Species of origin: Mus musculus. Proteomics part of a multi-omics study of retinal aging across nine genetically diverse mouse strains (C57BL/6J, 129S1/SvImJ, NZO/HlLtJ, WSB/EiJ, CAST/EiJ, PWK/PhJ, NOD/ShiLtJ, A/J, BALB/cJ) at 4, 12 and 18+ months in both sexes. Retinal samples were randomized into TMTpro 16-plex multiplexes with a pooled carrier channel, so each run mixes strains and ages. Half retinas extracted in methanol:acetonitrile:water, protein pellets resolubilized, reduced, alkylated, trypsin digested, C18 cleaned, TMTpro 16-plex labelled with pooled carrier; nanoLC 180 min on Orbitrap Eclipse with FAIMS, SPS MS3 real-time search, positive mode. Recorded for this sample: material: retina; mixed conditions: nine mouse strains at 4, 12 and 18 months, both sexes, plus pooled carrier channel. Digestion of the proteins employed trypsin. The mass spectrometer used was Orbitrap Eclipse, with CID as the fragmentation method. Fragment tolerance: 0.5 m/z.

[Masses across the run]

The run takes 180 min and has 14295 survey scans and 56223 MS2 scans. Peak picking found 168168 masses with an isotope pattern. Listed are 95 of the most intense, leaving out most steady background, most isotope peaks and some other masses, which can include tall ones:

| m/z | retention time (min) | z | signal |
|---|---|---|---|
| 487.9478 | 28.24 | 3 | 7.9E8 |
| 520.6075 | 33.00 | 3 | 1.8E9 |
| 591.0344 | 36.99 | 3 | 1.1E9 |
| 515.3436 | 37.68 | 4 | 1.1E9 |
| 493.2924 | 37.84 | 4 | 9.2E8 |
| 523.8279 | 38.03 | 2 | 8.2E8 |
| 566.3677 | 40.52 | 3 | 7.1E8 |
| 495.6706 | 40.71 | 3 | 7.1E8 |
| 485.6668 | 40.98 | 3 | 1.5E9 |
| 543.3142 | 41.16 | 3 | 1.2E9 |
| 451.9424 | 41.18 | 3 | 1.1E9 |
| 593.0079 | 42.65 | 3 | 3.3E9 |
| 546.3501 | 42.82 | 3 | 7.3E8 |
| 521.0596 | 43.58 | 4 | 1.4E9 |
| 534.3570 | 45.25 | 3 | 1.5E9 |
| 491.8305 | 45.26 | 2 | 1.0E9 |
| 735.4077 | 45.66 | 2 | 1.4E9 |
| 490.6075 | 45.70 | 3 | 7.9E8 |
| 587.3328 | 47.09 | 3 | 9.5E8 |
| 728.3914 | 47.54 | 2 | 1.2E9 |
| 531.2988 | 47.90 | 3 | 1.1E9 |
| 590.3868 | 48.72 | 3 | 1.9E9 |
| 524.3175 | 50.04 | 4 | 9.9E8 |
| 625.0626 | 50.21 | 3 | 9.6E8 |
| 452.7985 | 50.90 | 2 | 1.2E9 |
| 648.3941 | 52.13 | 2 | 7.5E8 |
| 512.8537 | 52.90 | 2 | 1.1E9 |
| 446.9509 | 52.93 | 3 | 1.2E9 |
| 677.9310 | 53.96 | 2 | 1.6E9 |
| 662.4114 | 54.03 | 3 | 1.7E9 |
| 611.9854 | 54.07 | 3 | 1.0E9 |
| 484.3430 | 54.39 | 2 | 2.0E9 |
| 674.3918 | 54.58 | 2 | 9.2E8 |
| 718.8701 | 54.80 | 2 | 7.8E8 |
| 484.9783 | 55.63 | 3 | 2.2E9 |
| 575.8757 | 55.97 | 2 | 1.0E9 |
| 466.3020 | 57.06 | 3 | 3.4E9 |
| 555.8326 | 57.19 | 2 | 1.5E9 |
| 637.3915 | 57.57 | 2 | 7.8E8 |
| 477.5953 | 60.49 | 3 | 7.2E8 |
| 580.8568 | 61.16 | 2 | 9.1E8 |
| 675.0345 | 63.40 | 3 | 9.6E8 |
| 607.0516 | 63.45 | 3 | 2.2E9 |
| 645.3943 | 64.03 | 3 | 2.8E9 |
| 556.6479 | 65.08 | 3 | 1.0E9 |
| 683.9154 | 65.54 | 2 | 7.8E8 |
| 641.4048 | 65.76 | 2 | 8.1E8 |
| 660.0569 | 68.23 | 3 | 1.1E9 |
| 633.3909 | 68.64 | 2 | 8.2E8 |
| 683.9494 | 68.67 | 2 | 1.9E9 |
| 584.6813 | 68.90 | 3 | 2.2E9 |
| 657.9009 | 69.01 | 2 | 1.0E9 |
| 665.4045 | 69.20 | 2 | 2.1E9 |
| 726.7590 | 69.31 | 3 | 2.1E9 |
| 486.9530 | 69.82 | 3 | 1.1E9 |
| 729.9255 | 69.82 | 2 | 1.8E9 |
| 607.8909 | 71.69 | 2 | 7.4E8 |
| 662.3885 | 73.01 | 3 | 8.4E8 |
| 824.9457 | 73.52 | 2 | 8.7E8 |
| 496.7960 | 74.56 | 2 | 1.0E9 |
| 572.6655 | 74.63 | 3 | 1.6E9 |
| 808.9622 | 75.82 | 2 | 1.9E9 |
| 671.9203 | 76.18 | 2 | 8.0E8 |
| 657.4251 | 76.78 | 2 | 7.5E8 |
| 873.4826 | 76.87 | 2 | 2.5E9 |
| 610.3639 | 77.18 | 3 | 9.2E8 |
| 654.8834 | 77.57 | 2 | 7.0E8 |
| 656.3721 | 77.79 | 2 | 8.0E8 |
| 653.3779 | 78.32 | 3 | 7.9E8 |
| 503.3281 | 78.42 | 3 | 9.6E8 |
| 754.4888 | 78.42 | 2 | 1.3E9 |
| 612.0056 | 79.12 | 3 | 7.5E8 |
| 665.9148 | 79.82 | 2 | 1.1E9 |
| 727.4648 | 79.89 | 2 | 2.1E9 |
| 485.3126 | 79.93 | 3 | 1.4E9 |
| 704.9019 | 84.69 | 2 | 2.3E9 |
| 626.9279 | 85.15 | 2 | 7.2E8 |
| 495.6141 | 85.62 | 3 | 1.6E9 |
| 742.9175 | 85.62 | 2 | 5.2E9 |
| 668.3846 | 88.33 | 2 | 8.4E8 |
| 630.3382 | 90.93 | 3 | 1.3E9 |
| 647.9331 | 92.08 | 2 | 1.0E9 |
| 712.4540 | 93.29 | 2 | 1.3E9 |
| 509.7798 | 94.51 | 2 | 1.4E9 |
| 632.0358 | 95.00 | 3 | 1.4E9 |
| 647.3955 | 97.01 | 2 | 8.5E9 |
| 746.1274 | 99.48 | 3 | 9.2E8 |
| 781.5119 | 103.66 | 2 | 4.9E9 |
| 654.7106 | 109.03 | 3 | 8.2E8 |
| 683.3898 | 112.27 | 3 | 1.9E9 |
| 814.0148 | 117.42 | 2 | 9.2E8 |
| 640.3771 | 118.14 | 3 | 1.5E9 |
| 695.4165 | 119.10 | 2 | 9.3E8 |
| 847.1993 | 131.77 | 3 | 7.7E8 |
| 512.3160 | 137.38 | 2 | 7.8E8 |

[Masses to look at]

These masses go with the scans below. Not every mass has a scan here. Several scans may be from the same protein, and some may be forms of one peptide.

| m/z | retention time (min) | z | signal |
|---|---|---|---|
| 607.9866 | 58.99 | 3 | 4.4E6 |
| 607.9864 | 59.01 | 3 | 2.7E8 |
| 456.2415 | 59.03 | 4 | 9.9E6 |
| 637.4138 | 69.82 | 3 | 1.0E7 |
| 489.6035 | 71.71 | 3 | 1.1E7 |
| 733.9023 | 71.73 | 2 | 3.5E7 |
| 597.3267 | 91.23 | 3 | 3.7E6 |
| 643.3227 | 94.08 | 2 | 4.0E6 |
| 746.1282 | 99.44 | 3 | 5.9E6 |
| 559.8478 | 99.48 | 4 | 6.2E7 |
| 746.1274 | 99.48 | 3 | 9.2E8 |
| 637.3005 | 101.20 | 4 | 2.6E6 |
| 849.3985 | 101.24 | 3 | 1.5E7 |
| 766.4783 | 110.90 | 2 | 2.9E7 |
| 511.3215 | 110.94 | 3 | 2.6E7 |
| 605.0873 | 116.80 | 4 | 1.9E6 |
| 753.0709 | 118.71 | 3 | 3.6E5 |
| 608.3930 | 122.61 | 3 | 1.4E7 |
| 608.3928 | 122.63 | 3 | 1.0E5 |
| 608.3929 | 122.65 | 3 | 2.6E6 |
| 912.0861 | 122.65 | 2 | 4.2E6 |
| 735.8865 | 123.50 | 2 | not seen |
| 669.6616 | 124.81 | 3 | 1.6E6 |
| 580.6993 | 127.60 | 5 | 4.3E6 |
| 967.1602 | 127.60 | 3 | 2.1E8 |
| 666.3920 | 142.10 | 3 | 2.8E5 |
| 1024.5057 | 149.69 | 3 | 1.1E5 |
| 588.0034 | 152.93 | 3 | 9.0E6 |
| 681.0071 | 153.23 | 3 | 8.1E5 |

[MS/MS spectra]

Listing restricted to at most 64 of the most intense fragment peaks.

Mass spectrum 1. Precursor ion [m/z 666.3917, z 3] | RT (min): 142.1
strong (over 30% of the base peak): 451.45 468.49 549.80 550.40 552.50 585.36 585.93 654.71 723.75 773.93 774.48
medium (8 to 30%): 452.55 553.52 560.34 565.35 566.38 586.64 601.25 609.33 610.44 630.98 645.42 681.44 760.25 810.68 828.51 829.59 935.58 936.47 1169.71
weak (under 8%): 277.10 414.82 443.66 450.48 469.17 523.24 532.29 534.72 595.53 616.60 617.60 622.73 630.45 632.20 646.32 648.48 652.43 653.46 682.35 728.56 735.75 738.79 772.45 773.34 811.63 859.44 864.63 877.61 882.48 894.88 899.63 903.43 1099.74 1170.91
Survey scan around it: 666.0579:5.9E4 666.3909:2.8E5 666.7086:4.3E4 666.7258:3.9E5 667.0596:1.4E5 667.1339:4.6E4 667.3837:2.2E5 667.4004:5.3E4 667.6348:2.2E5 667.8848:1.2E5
Rank 1: (tmtpro)-FIVSLAYAFETK(tmtpro) (99%)
Peak identities: 451.45 y1, 585.36 b8^2, 773.93 b11^2 or y11^2, 723.75 b10^2, 552.50 y2, 468.49 b6^2, 549.80 b7^2, 681.44 y3, 828.51 y4, 553.52 y2 isotope, 452.55 y1 isotope, 829.59 y4 isotope, 935.58 b6, 565.35 b2, 1169.71 b8, 936.47 b6 isotope, 899.63 y5, 1170.91 b8 isotope, 414.82 y4^2, 882.48 y5-NH3, 450.48 y5^2, 682.35 y3 isotope, 864.63 b5

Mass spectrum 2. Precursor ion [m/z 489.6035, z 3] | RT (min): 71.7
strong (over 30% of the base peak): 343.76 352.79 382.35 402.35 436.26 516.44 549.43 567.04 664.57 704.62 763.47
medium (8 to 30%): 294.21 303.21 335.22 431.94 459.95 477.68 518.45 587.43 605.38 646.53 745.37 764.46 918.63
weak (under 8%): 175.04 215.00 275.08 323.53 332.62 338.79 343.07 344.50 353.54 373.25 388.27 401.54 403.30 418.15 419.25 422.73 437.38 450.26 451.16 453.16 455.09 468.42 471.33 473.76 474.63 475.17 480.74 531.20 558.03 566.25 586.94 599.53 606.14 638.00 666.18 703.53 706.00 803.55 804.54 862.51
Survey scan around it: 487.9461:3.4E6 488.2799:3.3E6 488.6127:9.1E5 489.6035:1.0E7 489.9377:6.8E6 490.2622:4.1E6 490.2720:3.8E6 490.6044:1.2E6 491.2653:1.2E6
Rank 1: (tmtpro)-NVSVVDLTC(cam)R (99%)
Peak identities: 402.35 b5^2, 664.57 y5, 704.62 b4, 382.35 y6^2, 436.26 y3, 516.44 b7^2, 352.79 b4^2, 763.47 y6, 567.04 b8^2, 549.43 y4, 459.95 b6^2, 335.22 y2, 587.43 b3-H2O, 918.63 b6, 605.38 b3, 518.45 b2, 431.94 y7^2, 303.21 b3^2, 764.46 y6 isotope, 373.25 y6-H2O^2, 862.51 y7, 437.38 y3 isotope, 803.55 b5, 638.00 b9-H2O^2, 558.03 b8-H2O^2, 804.54 b5 isotope

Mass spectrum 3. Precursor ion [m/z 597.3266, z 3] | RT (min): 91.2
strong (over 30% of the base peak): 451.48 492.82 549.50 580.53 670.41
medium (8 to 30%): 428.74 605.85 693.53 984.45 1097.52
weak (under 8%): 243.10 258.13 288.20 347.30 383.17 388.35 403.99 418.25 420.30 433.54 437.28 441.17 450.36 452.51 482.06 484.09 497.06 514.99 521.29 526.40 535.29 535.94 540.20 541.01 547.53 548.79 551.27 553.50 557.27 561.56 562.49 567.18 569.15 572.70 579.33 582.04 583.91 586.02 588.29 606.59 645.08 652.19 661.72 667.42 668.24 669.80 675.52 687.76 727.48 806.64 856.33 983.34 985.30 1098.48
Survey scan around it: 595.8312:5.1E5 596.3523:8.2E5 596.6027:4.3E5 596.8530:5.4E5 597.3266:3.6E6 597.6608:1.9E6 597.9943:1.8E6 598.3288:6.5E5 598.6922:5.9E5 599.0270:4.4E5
Rank 1: (tmtpro)-DFC(cam)EQLLEK(tmtpro) (99%)
Peak identities: 549.50 b6^2, 580.53 y2, 451.48 y1, 670.41 b8^2, 492.82 b5^2, 605.85 b7^2, 984.45 b5, 693.53 y3, 428.74 b4^2, 1097.52 b6, 727.48 b3, 562.49 y2-H2O, 403.99 y4^2, 675.52 y3-H2O, 806.64 y4, 856.33 b4, 452.51 y1 isotope, 347.30 y3^2, 985.30 b5 isotope, 1098.48 b6 isotope

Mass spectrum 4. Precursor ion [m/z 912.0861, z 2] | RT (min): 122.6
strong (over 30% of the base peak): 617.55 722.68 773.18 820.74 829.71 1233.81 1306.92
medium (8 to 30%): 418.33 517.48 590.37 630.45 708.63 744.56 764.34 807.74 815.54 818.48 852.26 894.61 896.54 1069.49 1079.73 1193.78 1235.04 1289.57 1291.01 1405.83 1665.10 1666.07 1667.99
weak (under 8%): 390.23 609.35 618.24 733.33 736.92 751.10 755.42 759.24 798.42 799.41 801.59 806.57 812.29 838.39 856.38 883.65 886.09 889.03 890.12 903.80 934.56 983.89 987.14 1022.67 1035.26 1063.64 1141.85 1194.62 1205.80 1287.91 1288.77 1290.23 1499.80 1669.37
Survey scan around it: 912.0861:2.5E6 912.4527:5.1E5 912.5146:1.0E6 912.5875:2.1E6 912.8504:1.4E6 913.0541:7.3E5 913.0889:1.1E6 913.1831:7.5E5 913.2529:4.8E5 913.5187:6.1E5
Rank 1: (tmtpro)-LVINGK(tmtpro)PITIF (99%)
Peak identities: 829.71 b10^2, 773.18 b9^2, 820.74 b10-H2O^2, 722.68 b8^2, 617.55 b6^2, 1233.81 b6, 1306.92 y9, 418.33 b1, 517.48 b2, 1405.83 y10, 630.45 b3, 1193.78 y8, 1079.73 y7, 744.56 b4, 590.37 y5, 390.23 a1, 1022.67 y6, 801.59 b5, 1194.62 y8 isotope, 1205.80 a6

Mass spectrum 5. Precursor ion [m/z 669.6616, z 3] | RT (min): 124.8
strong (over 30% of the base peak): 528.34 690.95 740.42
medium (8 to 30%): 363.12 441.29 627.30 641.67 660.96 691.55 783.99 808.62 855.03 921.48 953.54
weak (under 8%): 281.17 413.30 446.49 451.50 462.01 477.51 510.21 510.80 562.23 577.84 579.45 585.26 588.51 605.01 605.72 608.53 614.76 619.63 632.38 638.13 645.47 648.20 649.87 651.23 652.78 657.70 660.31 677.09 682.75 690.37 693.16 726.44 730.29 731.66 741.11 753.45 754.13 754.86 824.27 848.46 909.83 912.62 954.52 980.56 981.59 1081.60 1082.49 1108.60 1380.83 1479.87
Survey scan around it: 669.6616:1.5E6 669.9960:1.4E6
Rank 1: (tmtpro)-GILGYTEDQVVSC(cam)DF (99%)
Peak identities: 740.42 b11^2, 690.95 b10^2, 528.34 y4, 921.48 b14^2, 783.99 b12^2, 855.03 b13-H2O^2, 808.62 b5, 627.30 y5, 641.67 b9^2, 441.29 y3, 281.17 y2, 588.51 b3, 1380.83 b10, 645.47 b4, 1479.87 b11, 510.21 y4-H2O, 632.38 b9-H2O^2, 726.44 y6, 912.62 b14-H2O^2

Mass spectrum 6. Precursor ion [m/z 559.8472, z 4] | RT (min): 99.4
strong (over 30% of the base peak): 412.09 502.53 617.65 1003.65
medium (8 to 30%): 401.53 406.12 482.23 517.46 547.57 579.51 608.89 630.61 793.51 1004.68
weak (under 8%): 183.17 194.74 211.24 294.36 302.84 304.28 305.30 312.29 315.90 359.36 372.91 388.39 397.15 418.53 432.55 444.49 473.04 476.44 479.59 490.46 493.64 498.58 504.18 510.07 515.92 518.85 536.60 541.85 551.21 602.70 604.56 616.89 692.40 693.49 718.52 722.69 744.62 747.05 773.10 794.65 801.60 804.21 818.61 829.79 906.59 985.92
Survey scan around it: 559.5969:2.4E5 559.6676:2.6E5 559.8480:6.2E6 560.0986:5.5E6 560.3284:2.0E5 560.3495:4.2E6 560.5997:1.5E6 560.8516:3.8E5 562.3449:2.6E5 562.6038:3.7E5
Relative to scan 4, this peptide measures about 413.20 Da heavier. Recurring here: that scan's b2, b3, b5, b6^2 and b8^2. Moved by the same mass: that scan's y5 to 1003.65 (y8 here).
Rank 1: (tmtpro)-LVINGK(tmtpro)PITIFQER (99%)
Peak identities: 617.65 b6^2, 502.53 y8^2, 1003.65 y8, 401.53 b5^2, 793.51 y6, 517.46 b2, 579.51 y4, 1004.68 y8 isotope, 630.61 b3, 692.40 y5, 804.21 y11^2, 794.65 y6 isotope, 747.05 y10^2, 722.69 b8^2, 801.60 b5, 906.59 y7, 693.49 y5 isotope

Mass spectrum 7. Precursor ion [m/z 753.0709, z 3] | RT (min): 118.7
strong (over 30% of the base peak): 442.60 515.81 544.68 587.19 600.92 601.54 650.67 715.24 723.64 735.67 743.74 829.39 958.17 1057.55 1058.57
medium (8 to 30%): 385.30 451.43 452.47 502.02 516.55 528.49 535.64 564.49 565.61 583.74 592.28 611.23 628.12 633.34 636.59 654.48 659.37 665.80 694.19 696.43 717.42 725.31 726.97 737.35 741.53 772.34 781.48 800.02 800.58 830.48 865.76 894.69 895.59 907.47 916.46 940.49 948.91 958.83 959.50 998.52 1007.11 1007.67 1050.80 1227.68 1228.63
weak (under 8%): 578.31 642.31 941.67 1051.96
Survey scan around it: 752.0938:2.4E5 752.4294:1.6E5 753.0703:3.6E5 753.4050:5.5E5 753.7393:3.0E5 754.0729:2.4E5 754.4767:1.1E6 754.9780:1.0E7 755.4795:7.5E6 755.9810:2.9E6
Rank 1: (tmtpro)-VIHDNFGIVEGLMTTVHA (99%)
Peak identities: 544.68 b7^2, 715.24 b10^2, 600.92 b8^2, 650.67 b9^2, 723.64 b17^3, 1057.55 y10, 829.39 y8, 743.74 b11^2, 1058.57 y10 isotope, 442.60 b5^2, 515.81 b6^2, 865.76 b13^2, 800.02 b12^2, 830.48 y8 isotope, 1007.11 b16-H2O^2, 1227.68 y12, 659.37 y6, 1228.63 y12 isotope, 916.46 b14^2, 654.48 b3, 385.30 b4^2, 772.34 y7

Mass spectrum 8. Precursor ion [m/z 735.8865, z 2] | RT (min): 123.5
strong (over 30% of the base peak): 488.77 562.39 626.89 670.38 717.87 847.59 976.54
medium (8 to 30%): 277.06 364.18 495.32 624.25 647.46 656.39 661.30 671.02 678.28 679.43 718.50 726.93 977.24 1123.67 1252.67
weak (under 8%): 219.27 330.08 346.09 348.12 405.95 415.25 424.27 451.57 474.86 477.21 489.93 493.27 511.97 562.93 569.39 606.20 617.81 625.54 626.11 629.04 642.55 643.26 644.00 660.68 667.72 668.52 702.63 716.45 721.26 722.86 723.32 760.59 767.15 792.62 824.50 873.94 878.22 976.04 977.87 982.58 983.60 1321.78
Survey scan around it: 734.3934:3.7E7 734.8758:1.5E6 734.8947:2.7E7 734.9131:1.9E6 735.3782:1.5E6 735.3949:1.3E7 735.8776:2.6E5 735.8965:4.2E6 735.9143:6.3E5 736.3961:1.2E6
Rank 1: (tmtpro)-DNLSLEFESL (99%)
Peak identities: 976.54 b6, 847.59 b5, 1123.67 b7, 726.93 parent-H2O^2, 1252.67 b8, 495.32 y4, 647.46 b3, 624.25 y5, 716.45 b4-H2O, 348.12 y3, 477.21 y4-H2O, 219.27 y2, 1321.78 b9-H2O, 824.50 y7

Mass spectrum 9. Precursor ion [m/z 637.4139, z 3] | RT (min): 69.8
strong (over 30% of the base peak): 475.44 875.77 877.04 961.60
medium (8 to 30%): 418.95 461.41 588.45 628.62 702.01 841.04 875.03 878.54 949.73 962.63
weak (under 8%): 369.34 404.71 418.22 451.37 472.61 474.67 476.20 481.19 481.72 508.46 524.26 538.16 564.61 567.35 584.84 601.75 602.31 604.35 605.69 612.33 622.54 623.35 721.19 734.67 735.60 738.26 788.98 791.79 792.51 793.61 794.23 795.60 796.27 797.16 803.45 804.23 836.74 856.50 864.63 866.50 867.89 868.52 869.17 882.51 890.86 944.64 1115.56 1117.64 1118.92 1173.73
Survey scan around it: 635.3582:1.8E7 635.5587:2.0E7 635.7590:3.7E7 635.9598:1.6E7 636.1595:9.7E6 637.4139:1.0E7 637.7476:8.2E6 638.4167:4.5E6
Rank 1: (tmtpro)-K(tmtpro)VIPELNGK(tmtpro) (99%)
Peak identities: 475.44 b3^2, 961.60 y6, 418.95 b2^2, 588.45 b5^2, 949.73 b3, 962.63 y6 isotope, 702.01 b7^2, 451.37 y1, 622.54 y3, 735.60 y4, 508.46 y2, 369.34 b1^2, 944.64 y6-NH3, 623.35 y3 isotope, 836.74 b2, 1173.73 y8, 864.63 y5

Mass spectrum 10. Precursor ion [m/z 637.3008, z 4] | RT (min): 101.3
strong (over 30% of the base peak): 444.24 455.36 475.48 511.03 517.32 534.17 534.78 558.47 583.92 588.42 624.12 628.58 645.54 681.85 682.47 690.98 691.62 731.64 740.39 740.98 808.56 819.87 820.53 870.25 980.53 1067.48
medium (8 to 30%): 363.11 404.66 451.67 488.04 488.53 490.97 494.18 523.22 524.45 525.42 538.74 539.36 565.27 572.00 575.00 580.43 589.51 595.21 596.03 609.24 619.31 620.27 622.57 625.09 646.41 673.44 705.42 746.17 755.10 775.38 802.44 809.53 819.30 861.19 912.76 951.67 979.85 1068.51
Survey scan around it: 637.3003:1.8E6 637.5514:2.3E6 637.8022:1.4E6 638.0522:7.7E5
Compared with scan 5, the neutral mass is about 539.21 Da heavier. Recurring here: scan 5's b3, b4, b5, b10^2 and b11^2. Moved by the same mass: that scan's y2 to 820.53 (y7 here), y3 to 980.53 (y8 here), y4 to 1067.48 (y9 here).
Rank 1: (tmtpro)-GILGYTEDQVVSC(cam)DFNSNSH (99%)
Peak identities: 870.25 y15^2, 690.98 b10^2, 558.47 y5, 1067.48 y9, 583.92 y10^2, 731.64 b11-H2O^2, 645.54 b4, 475.48 b2, 588.42 b3, 808.56 b5, 740.39 b11^2, 980.53 y8, 820.53 y7, 444.24 y4, 755.10 y13^2, 819.30 y14^2, 979.85 y17^2, 912.76 b14-H2O^2, 951.67 y16^2, 490.97 y8^2, 705.42 y6, 809.53 b5 isotope, 1068.51 y9 isotope, 589.51 b3 isotope, 646.41 b4 isotope, 802.44 y7-H2O

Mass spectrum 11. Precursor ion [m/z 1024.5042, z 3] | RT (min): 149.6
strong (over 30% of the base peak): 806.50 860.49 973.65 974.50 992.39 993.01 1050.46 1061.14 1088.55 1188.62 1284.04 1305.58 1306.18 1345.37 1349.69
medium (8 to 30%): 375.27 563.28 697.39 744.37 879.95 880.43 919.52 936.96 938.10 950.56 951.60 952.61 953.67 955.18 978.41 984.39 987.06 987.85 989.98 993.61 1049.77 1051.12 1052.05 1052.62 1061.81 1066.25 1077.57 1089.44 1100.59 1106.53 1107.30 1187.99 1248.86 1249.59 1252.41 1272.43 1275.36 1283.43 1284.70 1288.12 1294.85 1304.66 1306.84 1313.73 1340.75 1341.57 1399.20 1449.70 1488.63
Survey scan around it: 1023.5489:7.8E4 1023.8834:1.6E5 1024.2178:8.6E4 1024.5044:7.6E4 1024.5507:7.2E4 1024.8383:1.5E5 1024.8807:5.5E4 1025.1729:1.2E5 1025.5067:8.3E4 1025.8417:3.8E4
Rank 1: AQAILAEYLDPQGTLFC(cam)NFLDQGMVTR (99%)
Peak identities: 973.65 b9, 1088.55 b10, 992.39 y17^2, 1050.46 y18^2, 974.50 b9 isotope, 860.49 b8, 806.50 y7, 1284.04 b23^2, 919.52 y8, 1089.44 b10 isotope, 375.27 y3, 1340.75 y11, 1106.53 y19^2, 1187.99 y20^2, 697.39 b7, 879.95 y15^2, 744.37 y12^2, 563.28 y5, 1313.73 b12, 1341.57 y11 isotope, 1288.12 y22^2

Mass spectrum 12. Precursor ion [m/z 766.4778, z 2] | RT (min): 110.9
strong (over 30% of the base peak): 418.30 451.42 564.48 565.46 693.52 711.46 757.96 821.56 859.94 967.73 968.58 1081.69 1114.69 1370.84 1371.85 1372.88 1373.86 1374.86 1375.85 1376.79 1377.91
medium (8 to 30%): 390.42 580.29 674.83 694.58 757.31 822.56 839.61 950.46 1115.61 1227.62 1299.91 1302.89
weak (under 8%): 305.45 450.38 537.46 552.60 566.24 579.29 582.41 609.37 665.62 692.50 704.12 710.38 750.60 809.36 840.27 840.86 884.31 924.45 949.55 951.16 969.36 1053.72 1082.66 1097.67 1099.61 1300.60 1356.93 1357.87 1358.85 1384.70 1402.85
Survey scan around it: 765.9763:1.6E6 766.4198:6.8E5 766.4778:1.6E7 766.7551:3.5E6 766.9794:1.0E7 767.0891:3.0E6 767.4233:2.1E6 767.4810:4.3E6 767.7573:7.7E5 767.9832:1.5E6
Rank 1: (tmtpro)-LFQQFLK(tmtpro) (99%)
Peak identities: 1114.69 y6, 451.42 y1, 1081.69 b6, 711.46 y3, 418.30 b1, 757.96 parent-H2O^2, 968.58 b5, 693.52 b3, 967.73 y5, 821.56 b4, 565.46 b2, 564.48 y2, 839.61 y4, 1115.61 y6 isotope, 390.42 a1, 694.58 b3 isotope, 537.46 a2, 1082.66 b6 isotope, 949.55 y5-H2O, 1053.72 a6, 1097.67 y6-NH3, 665.62 a3

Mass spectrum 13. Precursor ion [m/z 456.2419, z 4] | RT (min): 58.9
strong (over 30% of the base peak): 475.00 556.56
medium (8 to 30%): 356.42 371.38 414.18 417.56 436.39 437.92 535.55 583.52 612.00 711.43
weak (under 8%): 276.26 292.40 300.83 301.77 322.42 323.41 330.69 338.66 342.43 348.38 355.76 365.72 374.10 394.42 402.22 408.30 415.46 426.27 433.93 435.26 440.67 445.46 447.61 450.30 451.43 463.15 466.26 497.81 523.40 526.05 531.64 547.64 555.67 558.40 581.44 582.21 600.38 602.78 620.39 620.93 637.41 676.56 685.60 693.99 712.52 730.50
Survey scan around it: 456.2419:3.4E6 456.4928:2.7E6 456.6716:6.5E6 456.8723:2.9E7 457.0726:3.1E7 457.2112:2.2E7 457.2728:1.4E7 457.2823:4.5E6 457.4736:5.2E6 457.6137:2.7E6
Rank 1: (tmtpro)-MFQYDSTHGK(tmtpro) (99%)
Peak identities: 556.56 y7^2, 475.00 y6^2, 436.39 b1, 356.42 b3^2, 583.52 b2, 371.38 y7^3, 437.92 b4^2, 711.43 b3, 417.56 y5^2, 414.18 y8^3, 620.39 y8^2, 712.52 b3 isotope, 451.43 y1

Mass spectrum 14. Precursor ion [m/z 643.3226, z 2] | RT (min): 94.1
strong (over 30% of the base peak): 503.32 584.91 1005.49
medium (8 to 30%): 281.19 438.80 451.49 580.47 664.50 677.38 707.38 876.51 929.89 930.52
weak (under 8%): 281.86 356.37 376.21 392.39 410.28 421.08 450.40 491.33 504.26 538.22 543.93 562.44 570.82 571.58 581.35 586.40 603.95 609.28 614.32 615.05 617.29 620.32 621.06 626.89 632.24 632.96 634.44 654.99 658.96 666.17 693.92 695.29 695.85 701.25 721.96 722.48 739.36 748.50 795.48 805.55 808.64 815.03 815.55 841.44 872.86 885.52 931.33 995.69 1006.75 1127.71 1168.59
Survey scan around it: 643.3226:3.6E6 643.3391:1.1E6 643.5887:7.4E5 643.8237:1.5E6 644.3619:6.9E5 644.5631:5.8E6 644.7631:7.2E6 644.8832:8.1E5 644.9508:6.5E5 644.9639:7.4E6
Rank 1: (tmtpro)-WGEAGAEYV (99%)
Peak identities: 1005.49 b7, 281.19 y2, 876.51 b6, 677.38 b3, 634.44 parent-H2O^2, 748.50 b4, 609.28 y6, 491.33 b1, 805.55 b5, 410.28 y3, 1168.59 b8

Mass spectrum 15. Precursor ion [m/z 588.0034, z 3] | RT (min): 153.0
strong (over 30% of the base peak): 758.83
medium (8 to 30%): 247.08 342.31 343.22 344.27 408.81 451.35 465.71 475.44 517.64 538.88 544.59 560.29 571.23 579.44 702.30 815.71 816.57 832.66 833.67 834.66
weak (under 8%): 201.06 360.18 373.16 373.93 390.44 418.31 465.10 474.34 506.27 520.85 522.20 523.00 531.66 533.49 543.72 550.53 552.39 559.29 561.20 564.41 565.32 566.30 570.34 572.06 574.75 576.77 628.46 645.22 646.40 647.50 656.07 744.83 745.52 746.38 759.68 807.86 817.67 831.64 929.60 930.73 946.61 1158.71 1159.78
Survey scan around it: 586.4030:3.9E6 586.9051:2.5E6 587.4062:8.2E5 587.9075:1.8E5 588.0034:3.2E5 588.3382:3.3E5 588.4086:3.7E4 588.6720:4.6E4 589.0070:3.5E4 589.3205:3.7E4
Rank 1: (tmtpro)-VEIVAINDPFIDL (99%)
Peak identities: 758.83 b11^2, 816.57 b5, 833.67 y7, 702.30 b10^2, 247.08 y2, 465.71 b6^2, 342.31 y3-H2O, 834.66 y7 isotope, 929.60 b6, 646.40 b3, 745.52 b4, 1158.71 b8, 533.49 b2, 1159.78 b8 isotope, 930.73 b6 isotope, 817.67 b5 isotope, 360.18 y3, 946.61 y8, 746.38 b4 isotope, 647.50 b3 isotope

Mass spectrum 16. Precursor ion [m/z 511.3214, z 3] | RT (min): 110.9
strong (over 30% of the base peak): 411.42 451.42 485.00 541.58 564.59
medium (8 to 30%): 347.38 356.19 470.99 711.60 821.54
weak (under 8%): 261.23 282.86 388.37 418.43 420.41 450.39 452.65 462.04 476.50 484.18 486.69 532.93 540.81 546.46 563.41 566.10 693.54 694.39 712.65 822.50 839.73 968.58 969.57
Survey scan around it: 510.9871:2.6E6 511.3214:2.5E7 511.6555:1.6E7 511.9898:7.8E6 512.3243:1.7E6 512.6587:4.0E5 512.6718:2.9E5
The same neutral mass as scan 12, at another charge and at about the same time. Recurring here: scan 12's b1, b4, b5, y1, y2 and y3.
Rank 1: (tmtpro)-LFQQFLK(tmtpro) (99%)
Peak identities: 451.42 y1, 541.58 b6^2, 564.59 y2, 411.42 b4^2, 821.54 b4, 356.19 y3^2, 347.38 b3^2 or y3-H2O^2, 711.60 y3, 420.41 y4^2, 968.58 b5, 822.50 b4 isotope, 418.43 b1, 282.86 y2^2, 712.65 y3 isotope, 969.57 b5 isotope

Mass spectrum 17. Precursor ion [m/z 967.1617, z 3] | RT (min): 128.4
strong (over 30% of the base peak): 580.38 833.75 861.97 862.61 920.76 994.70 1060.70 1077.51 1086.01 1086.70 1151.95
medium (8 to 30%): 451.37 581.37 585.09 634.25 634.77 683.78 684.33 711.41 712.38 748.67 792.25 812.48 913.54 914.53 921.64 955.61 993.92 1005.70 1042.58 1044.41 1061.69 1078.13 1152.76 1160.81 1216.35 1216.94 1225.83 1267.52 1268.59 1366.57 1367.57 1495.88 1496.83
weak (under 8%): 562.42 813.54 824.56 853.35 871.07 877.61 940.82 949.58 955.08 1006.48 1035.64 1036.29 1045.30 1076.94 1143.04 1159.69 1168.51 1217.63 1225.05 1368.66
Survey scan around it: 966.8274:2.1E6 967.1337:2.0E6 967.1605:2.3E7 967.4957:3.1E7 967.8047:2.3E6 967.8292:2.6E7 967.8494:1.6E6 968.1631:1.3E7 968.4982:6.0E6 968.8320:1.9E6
Rank 1: (tmtpro)-WGEAGAEYVVESTGVFTTMEK(tmtpro) (99%)
Peak identities: 920.76 b15^2, 861.97 b14-H2O^2, 580.38 y2, 1060.70 y6, 833.75 b13-H2O^2, 1086.01 b18-H2O^2, 812.48 y4, 711.41 y3, 451.37 y1, 913.54 y5, 1044.41 b17^2, 1061.69 y6 isotope, 748.67 b11^2, 993.92 b16^2, 1160.81 b19^2, 581.37 y2 isotope, 792.25 b12^2, 712.38 y3 isotope, 1216.35 b20-H2O^2, 1042.58 y6-H2O, 1267.52 b9, 914.53 y5 isotope, 683.78 b10^2, 1495.88 b11, 1168.51 b8, 1225.05 b20^2, 1159.69 y7, 1035.64 b17-H2O^2, 562.42 y2-H2O, 813.54 y4 isotope, 871.07 b14^2

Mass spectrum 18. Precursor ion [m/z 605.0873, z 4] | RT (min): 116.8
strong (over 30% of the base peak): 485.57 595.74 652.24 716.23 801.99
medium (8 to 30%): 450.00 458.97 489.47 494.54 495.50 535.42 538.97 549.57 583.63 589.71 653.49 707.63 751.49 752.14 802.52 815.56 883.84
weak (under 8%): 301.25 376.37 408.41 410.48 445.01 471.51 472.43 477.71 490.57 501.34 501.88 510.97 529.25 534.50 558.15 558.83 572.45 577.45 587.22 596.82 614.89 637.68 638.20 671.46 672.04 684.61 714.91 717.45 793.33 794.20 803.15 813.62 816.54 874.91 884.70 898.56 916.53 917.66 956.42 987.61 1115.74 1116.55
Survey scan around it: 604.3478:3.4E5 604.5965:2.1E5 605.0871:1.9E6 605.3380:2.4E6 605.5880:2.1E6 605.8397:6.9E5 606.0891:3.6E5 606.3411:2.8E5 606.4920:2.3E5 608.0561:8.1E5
Rank 1: (tmtpro)-AIYYTAQIISGLEHLHQR (99%)
Peak identities: 595.74 y10^2, 652.24 y11^2, 716.23 y12^2, 801.99 y14^2, 751.49 y13^2, 458.97 b5^2, 495.50 y8^2 or y13-H2O^3, 589.71 y15^3, 883.84 y15^2, 815.56 b4, 489.47 b2, 538.97 y9^2, 535.42 y4-H2O or y14^3, 494.54 b6^2, 816.54 b4 isotope, 916.53 b5, 898.56 b5-H2O, 987.61 b6, 490.57 b2 isotope, 917.66 b5 isotope, 671.46 b9^2, 1115.74 b7, 376.37 b1, 1116.55 b7 isotope

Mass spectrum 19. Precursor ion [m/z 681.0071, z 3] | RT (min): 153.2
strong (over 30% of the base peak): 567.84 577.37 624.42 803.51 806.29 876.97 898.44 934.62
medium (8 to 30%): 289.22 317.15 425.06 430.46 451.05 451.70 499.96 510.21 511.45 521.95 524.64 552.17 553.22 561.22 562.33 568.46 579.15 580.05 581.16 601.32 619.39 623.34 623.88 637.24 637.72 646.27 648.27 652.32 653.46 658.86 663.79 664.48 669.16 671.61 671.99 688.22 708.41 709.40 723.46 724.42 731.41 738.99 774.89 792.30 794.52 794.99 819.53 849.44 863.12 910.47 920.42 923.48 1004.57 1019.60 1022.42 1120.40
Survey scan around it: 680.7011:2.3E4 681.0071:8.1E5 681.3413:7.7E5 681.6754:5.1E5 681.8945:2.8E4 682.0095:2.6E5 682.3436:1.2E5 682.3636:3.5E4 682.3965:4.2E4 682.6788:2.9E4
Rank 1: (ac)-MDFGSLETVVANSAFIAAR (99%)
Peak identities: 934.62 y18^2, 803.51 y16^2, 577.37 y5, 876.97 y17^2, 898.44 b17^2, 806.29 b15^2, 317.15 y3, 430.46 y4, 863.12 b16^2, 923.48 b8, 648.27 y6, 289.22 b2 or y5^2, 849.44 y8, 731.41 y14^2, 774.89 y15^2, 920.42 y9, 561.22 b10^2, 1019.60 y10, 1022.42 b9

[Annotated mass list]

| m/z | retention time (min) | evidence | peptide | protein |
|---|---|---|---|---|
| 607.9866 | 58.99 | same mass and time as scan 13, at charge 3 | (tmtpro)-MFQYDSTHGK(tmtpro) | Gapdh |
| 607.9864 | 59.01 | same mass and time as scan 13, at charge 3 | (tmtpro)-MFQYDSTHGK(tmtpro) | Gapdh |
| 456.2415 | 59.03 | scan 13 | (tmtpro)-MFQYDSTHGK(tmtpro) | Gapdh |
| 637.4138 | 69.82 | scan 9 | (tmtpro)-K(tmtpro)VIPELNGK(tmtpro) | Gapdh |
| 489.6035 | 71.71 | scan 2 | (tmtpro)-NVSVVDLTC(cam)R | Gapdh (or a close relative) |
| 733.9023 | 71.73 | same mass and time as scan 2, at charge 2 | (tmtpro)-NVSVVDLTC(cam)R | Gapdh (or a close relative) |
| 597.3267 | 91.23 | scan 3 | (tmtpro)-DFC(cam)EQLLEK(tmtpro) | Grk1 |
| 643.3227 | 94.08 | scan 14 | (tmtpro)-WGEAGAEYV | Gapdh |
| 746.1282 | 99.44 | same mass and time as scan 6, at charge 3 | (tmtpro)-LVINGK(tmtpro)PITIFQER | Gapdh |
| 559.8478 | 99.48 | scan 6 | (tmtpro)-LVINGK(tmtpro)PITIFQER | Gapdh |
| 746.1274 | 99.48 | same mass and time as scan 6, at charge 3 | (tmtpro)-LVINGK(tmtpro)PITIFQER | Gapdh |
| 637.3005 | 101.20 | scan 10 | (tmtpro)-GILGYTEDQVVSC(cam)DFNSNSH | Gapdh |
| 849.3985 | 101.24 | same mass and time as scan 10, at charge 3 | (tmtpro)-GILGYTEDQVVSC(cam)DFNSNSH | Gapdh |
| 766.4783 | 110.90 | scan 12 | (tmtpro)-LFQQFLK(tmtpro) | Grk1 |
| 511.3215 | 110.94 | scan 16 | (tmtpro)-LFQQFLK(tmtpro) | Grk1 |
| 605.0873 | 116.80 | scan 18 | (tmtpro)-AIYYTAQIISGLEHLHQR | Grk1 |
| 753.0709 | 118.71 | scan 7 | (tmtpro)-VIHDNFGIVEGLMTTVHA | Gapdh |
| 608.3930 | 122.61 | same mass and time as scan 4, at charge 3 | (tmtpro)-LVINGK(tmtpro)PITIF | Gapdh |
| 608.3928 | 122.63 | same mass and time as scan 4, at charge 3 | (tmtpro)-LVINGK(tmtpro)PITIF | Gapdh |
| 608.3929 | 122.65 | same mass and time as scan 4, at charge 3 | (tmtpro)-LVINGK(tmtpro)PITIF | Gapdh |
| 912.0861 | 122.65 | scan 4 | (tmtpro)-LVINGK(tmtpro)PITIF | Gapdh |
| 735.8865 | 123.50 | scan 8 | (tmtpro)-DNLSLEFESL | Grk1 |
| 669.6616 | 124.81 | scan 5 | (tmtpro)-GILGYTEDQVVSC(cam)DF | Gapdh |
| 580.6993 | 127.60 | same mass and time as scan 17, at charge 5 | (tmtpro)-WGEAGAEYVVESTGVFTTMEK(tmtpro) | Gapdh |
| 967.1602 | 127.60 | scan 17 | (tmtpro)-WGEAGAEYVVESTGVFTTMEK(tmtpro) | Gapdh |
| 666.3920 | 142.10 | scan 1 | (tmtpro)-FIVSLAYAFETK(tmtpro) | Grk1 |
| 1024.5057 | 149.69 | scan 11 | AQAILAEYLDPQGTLFC(cam)NFLDQGMVTR | Grk1 |
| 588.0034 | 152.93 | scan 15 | (tmtpro)-VEIVAINDPFIDL | Gapdh |
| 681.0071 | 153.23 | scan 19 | (ac)-MDFGSLETVVANSAFIAAR | Grk1 |

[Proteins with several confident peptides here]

- Scans 1, 3, 8, 11, 12, 16, 18 and 19: 7 peptides of Rhodopsin kinase GRK1 (Grk1, Q9WVL4). These scans cover residues 1-19, 52-61, 71-77, 107-133, 249-260, 294-311 and 425-433 of its 564 residues.
- Scans 2, 4, 5, 6, 7, 9, 10, 13, 14, 15 and 17: 11 peptides of Glyceraldehyde-3-phosphate dehydrogenase (Gapdh, P16858). These scans cover residues 26-38, 44-53, 65-78, 85-105, 161-178, 217-225, 237-246 and 270-289 of its 333 residues. 1 of the peptides could also come from a close relative.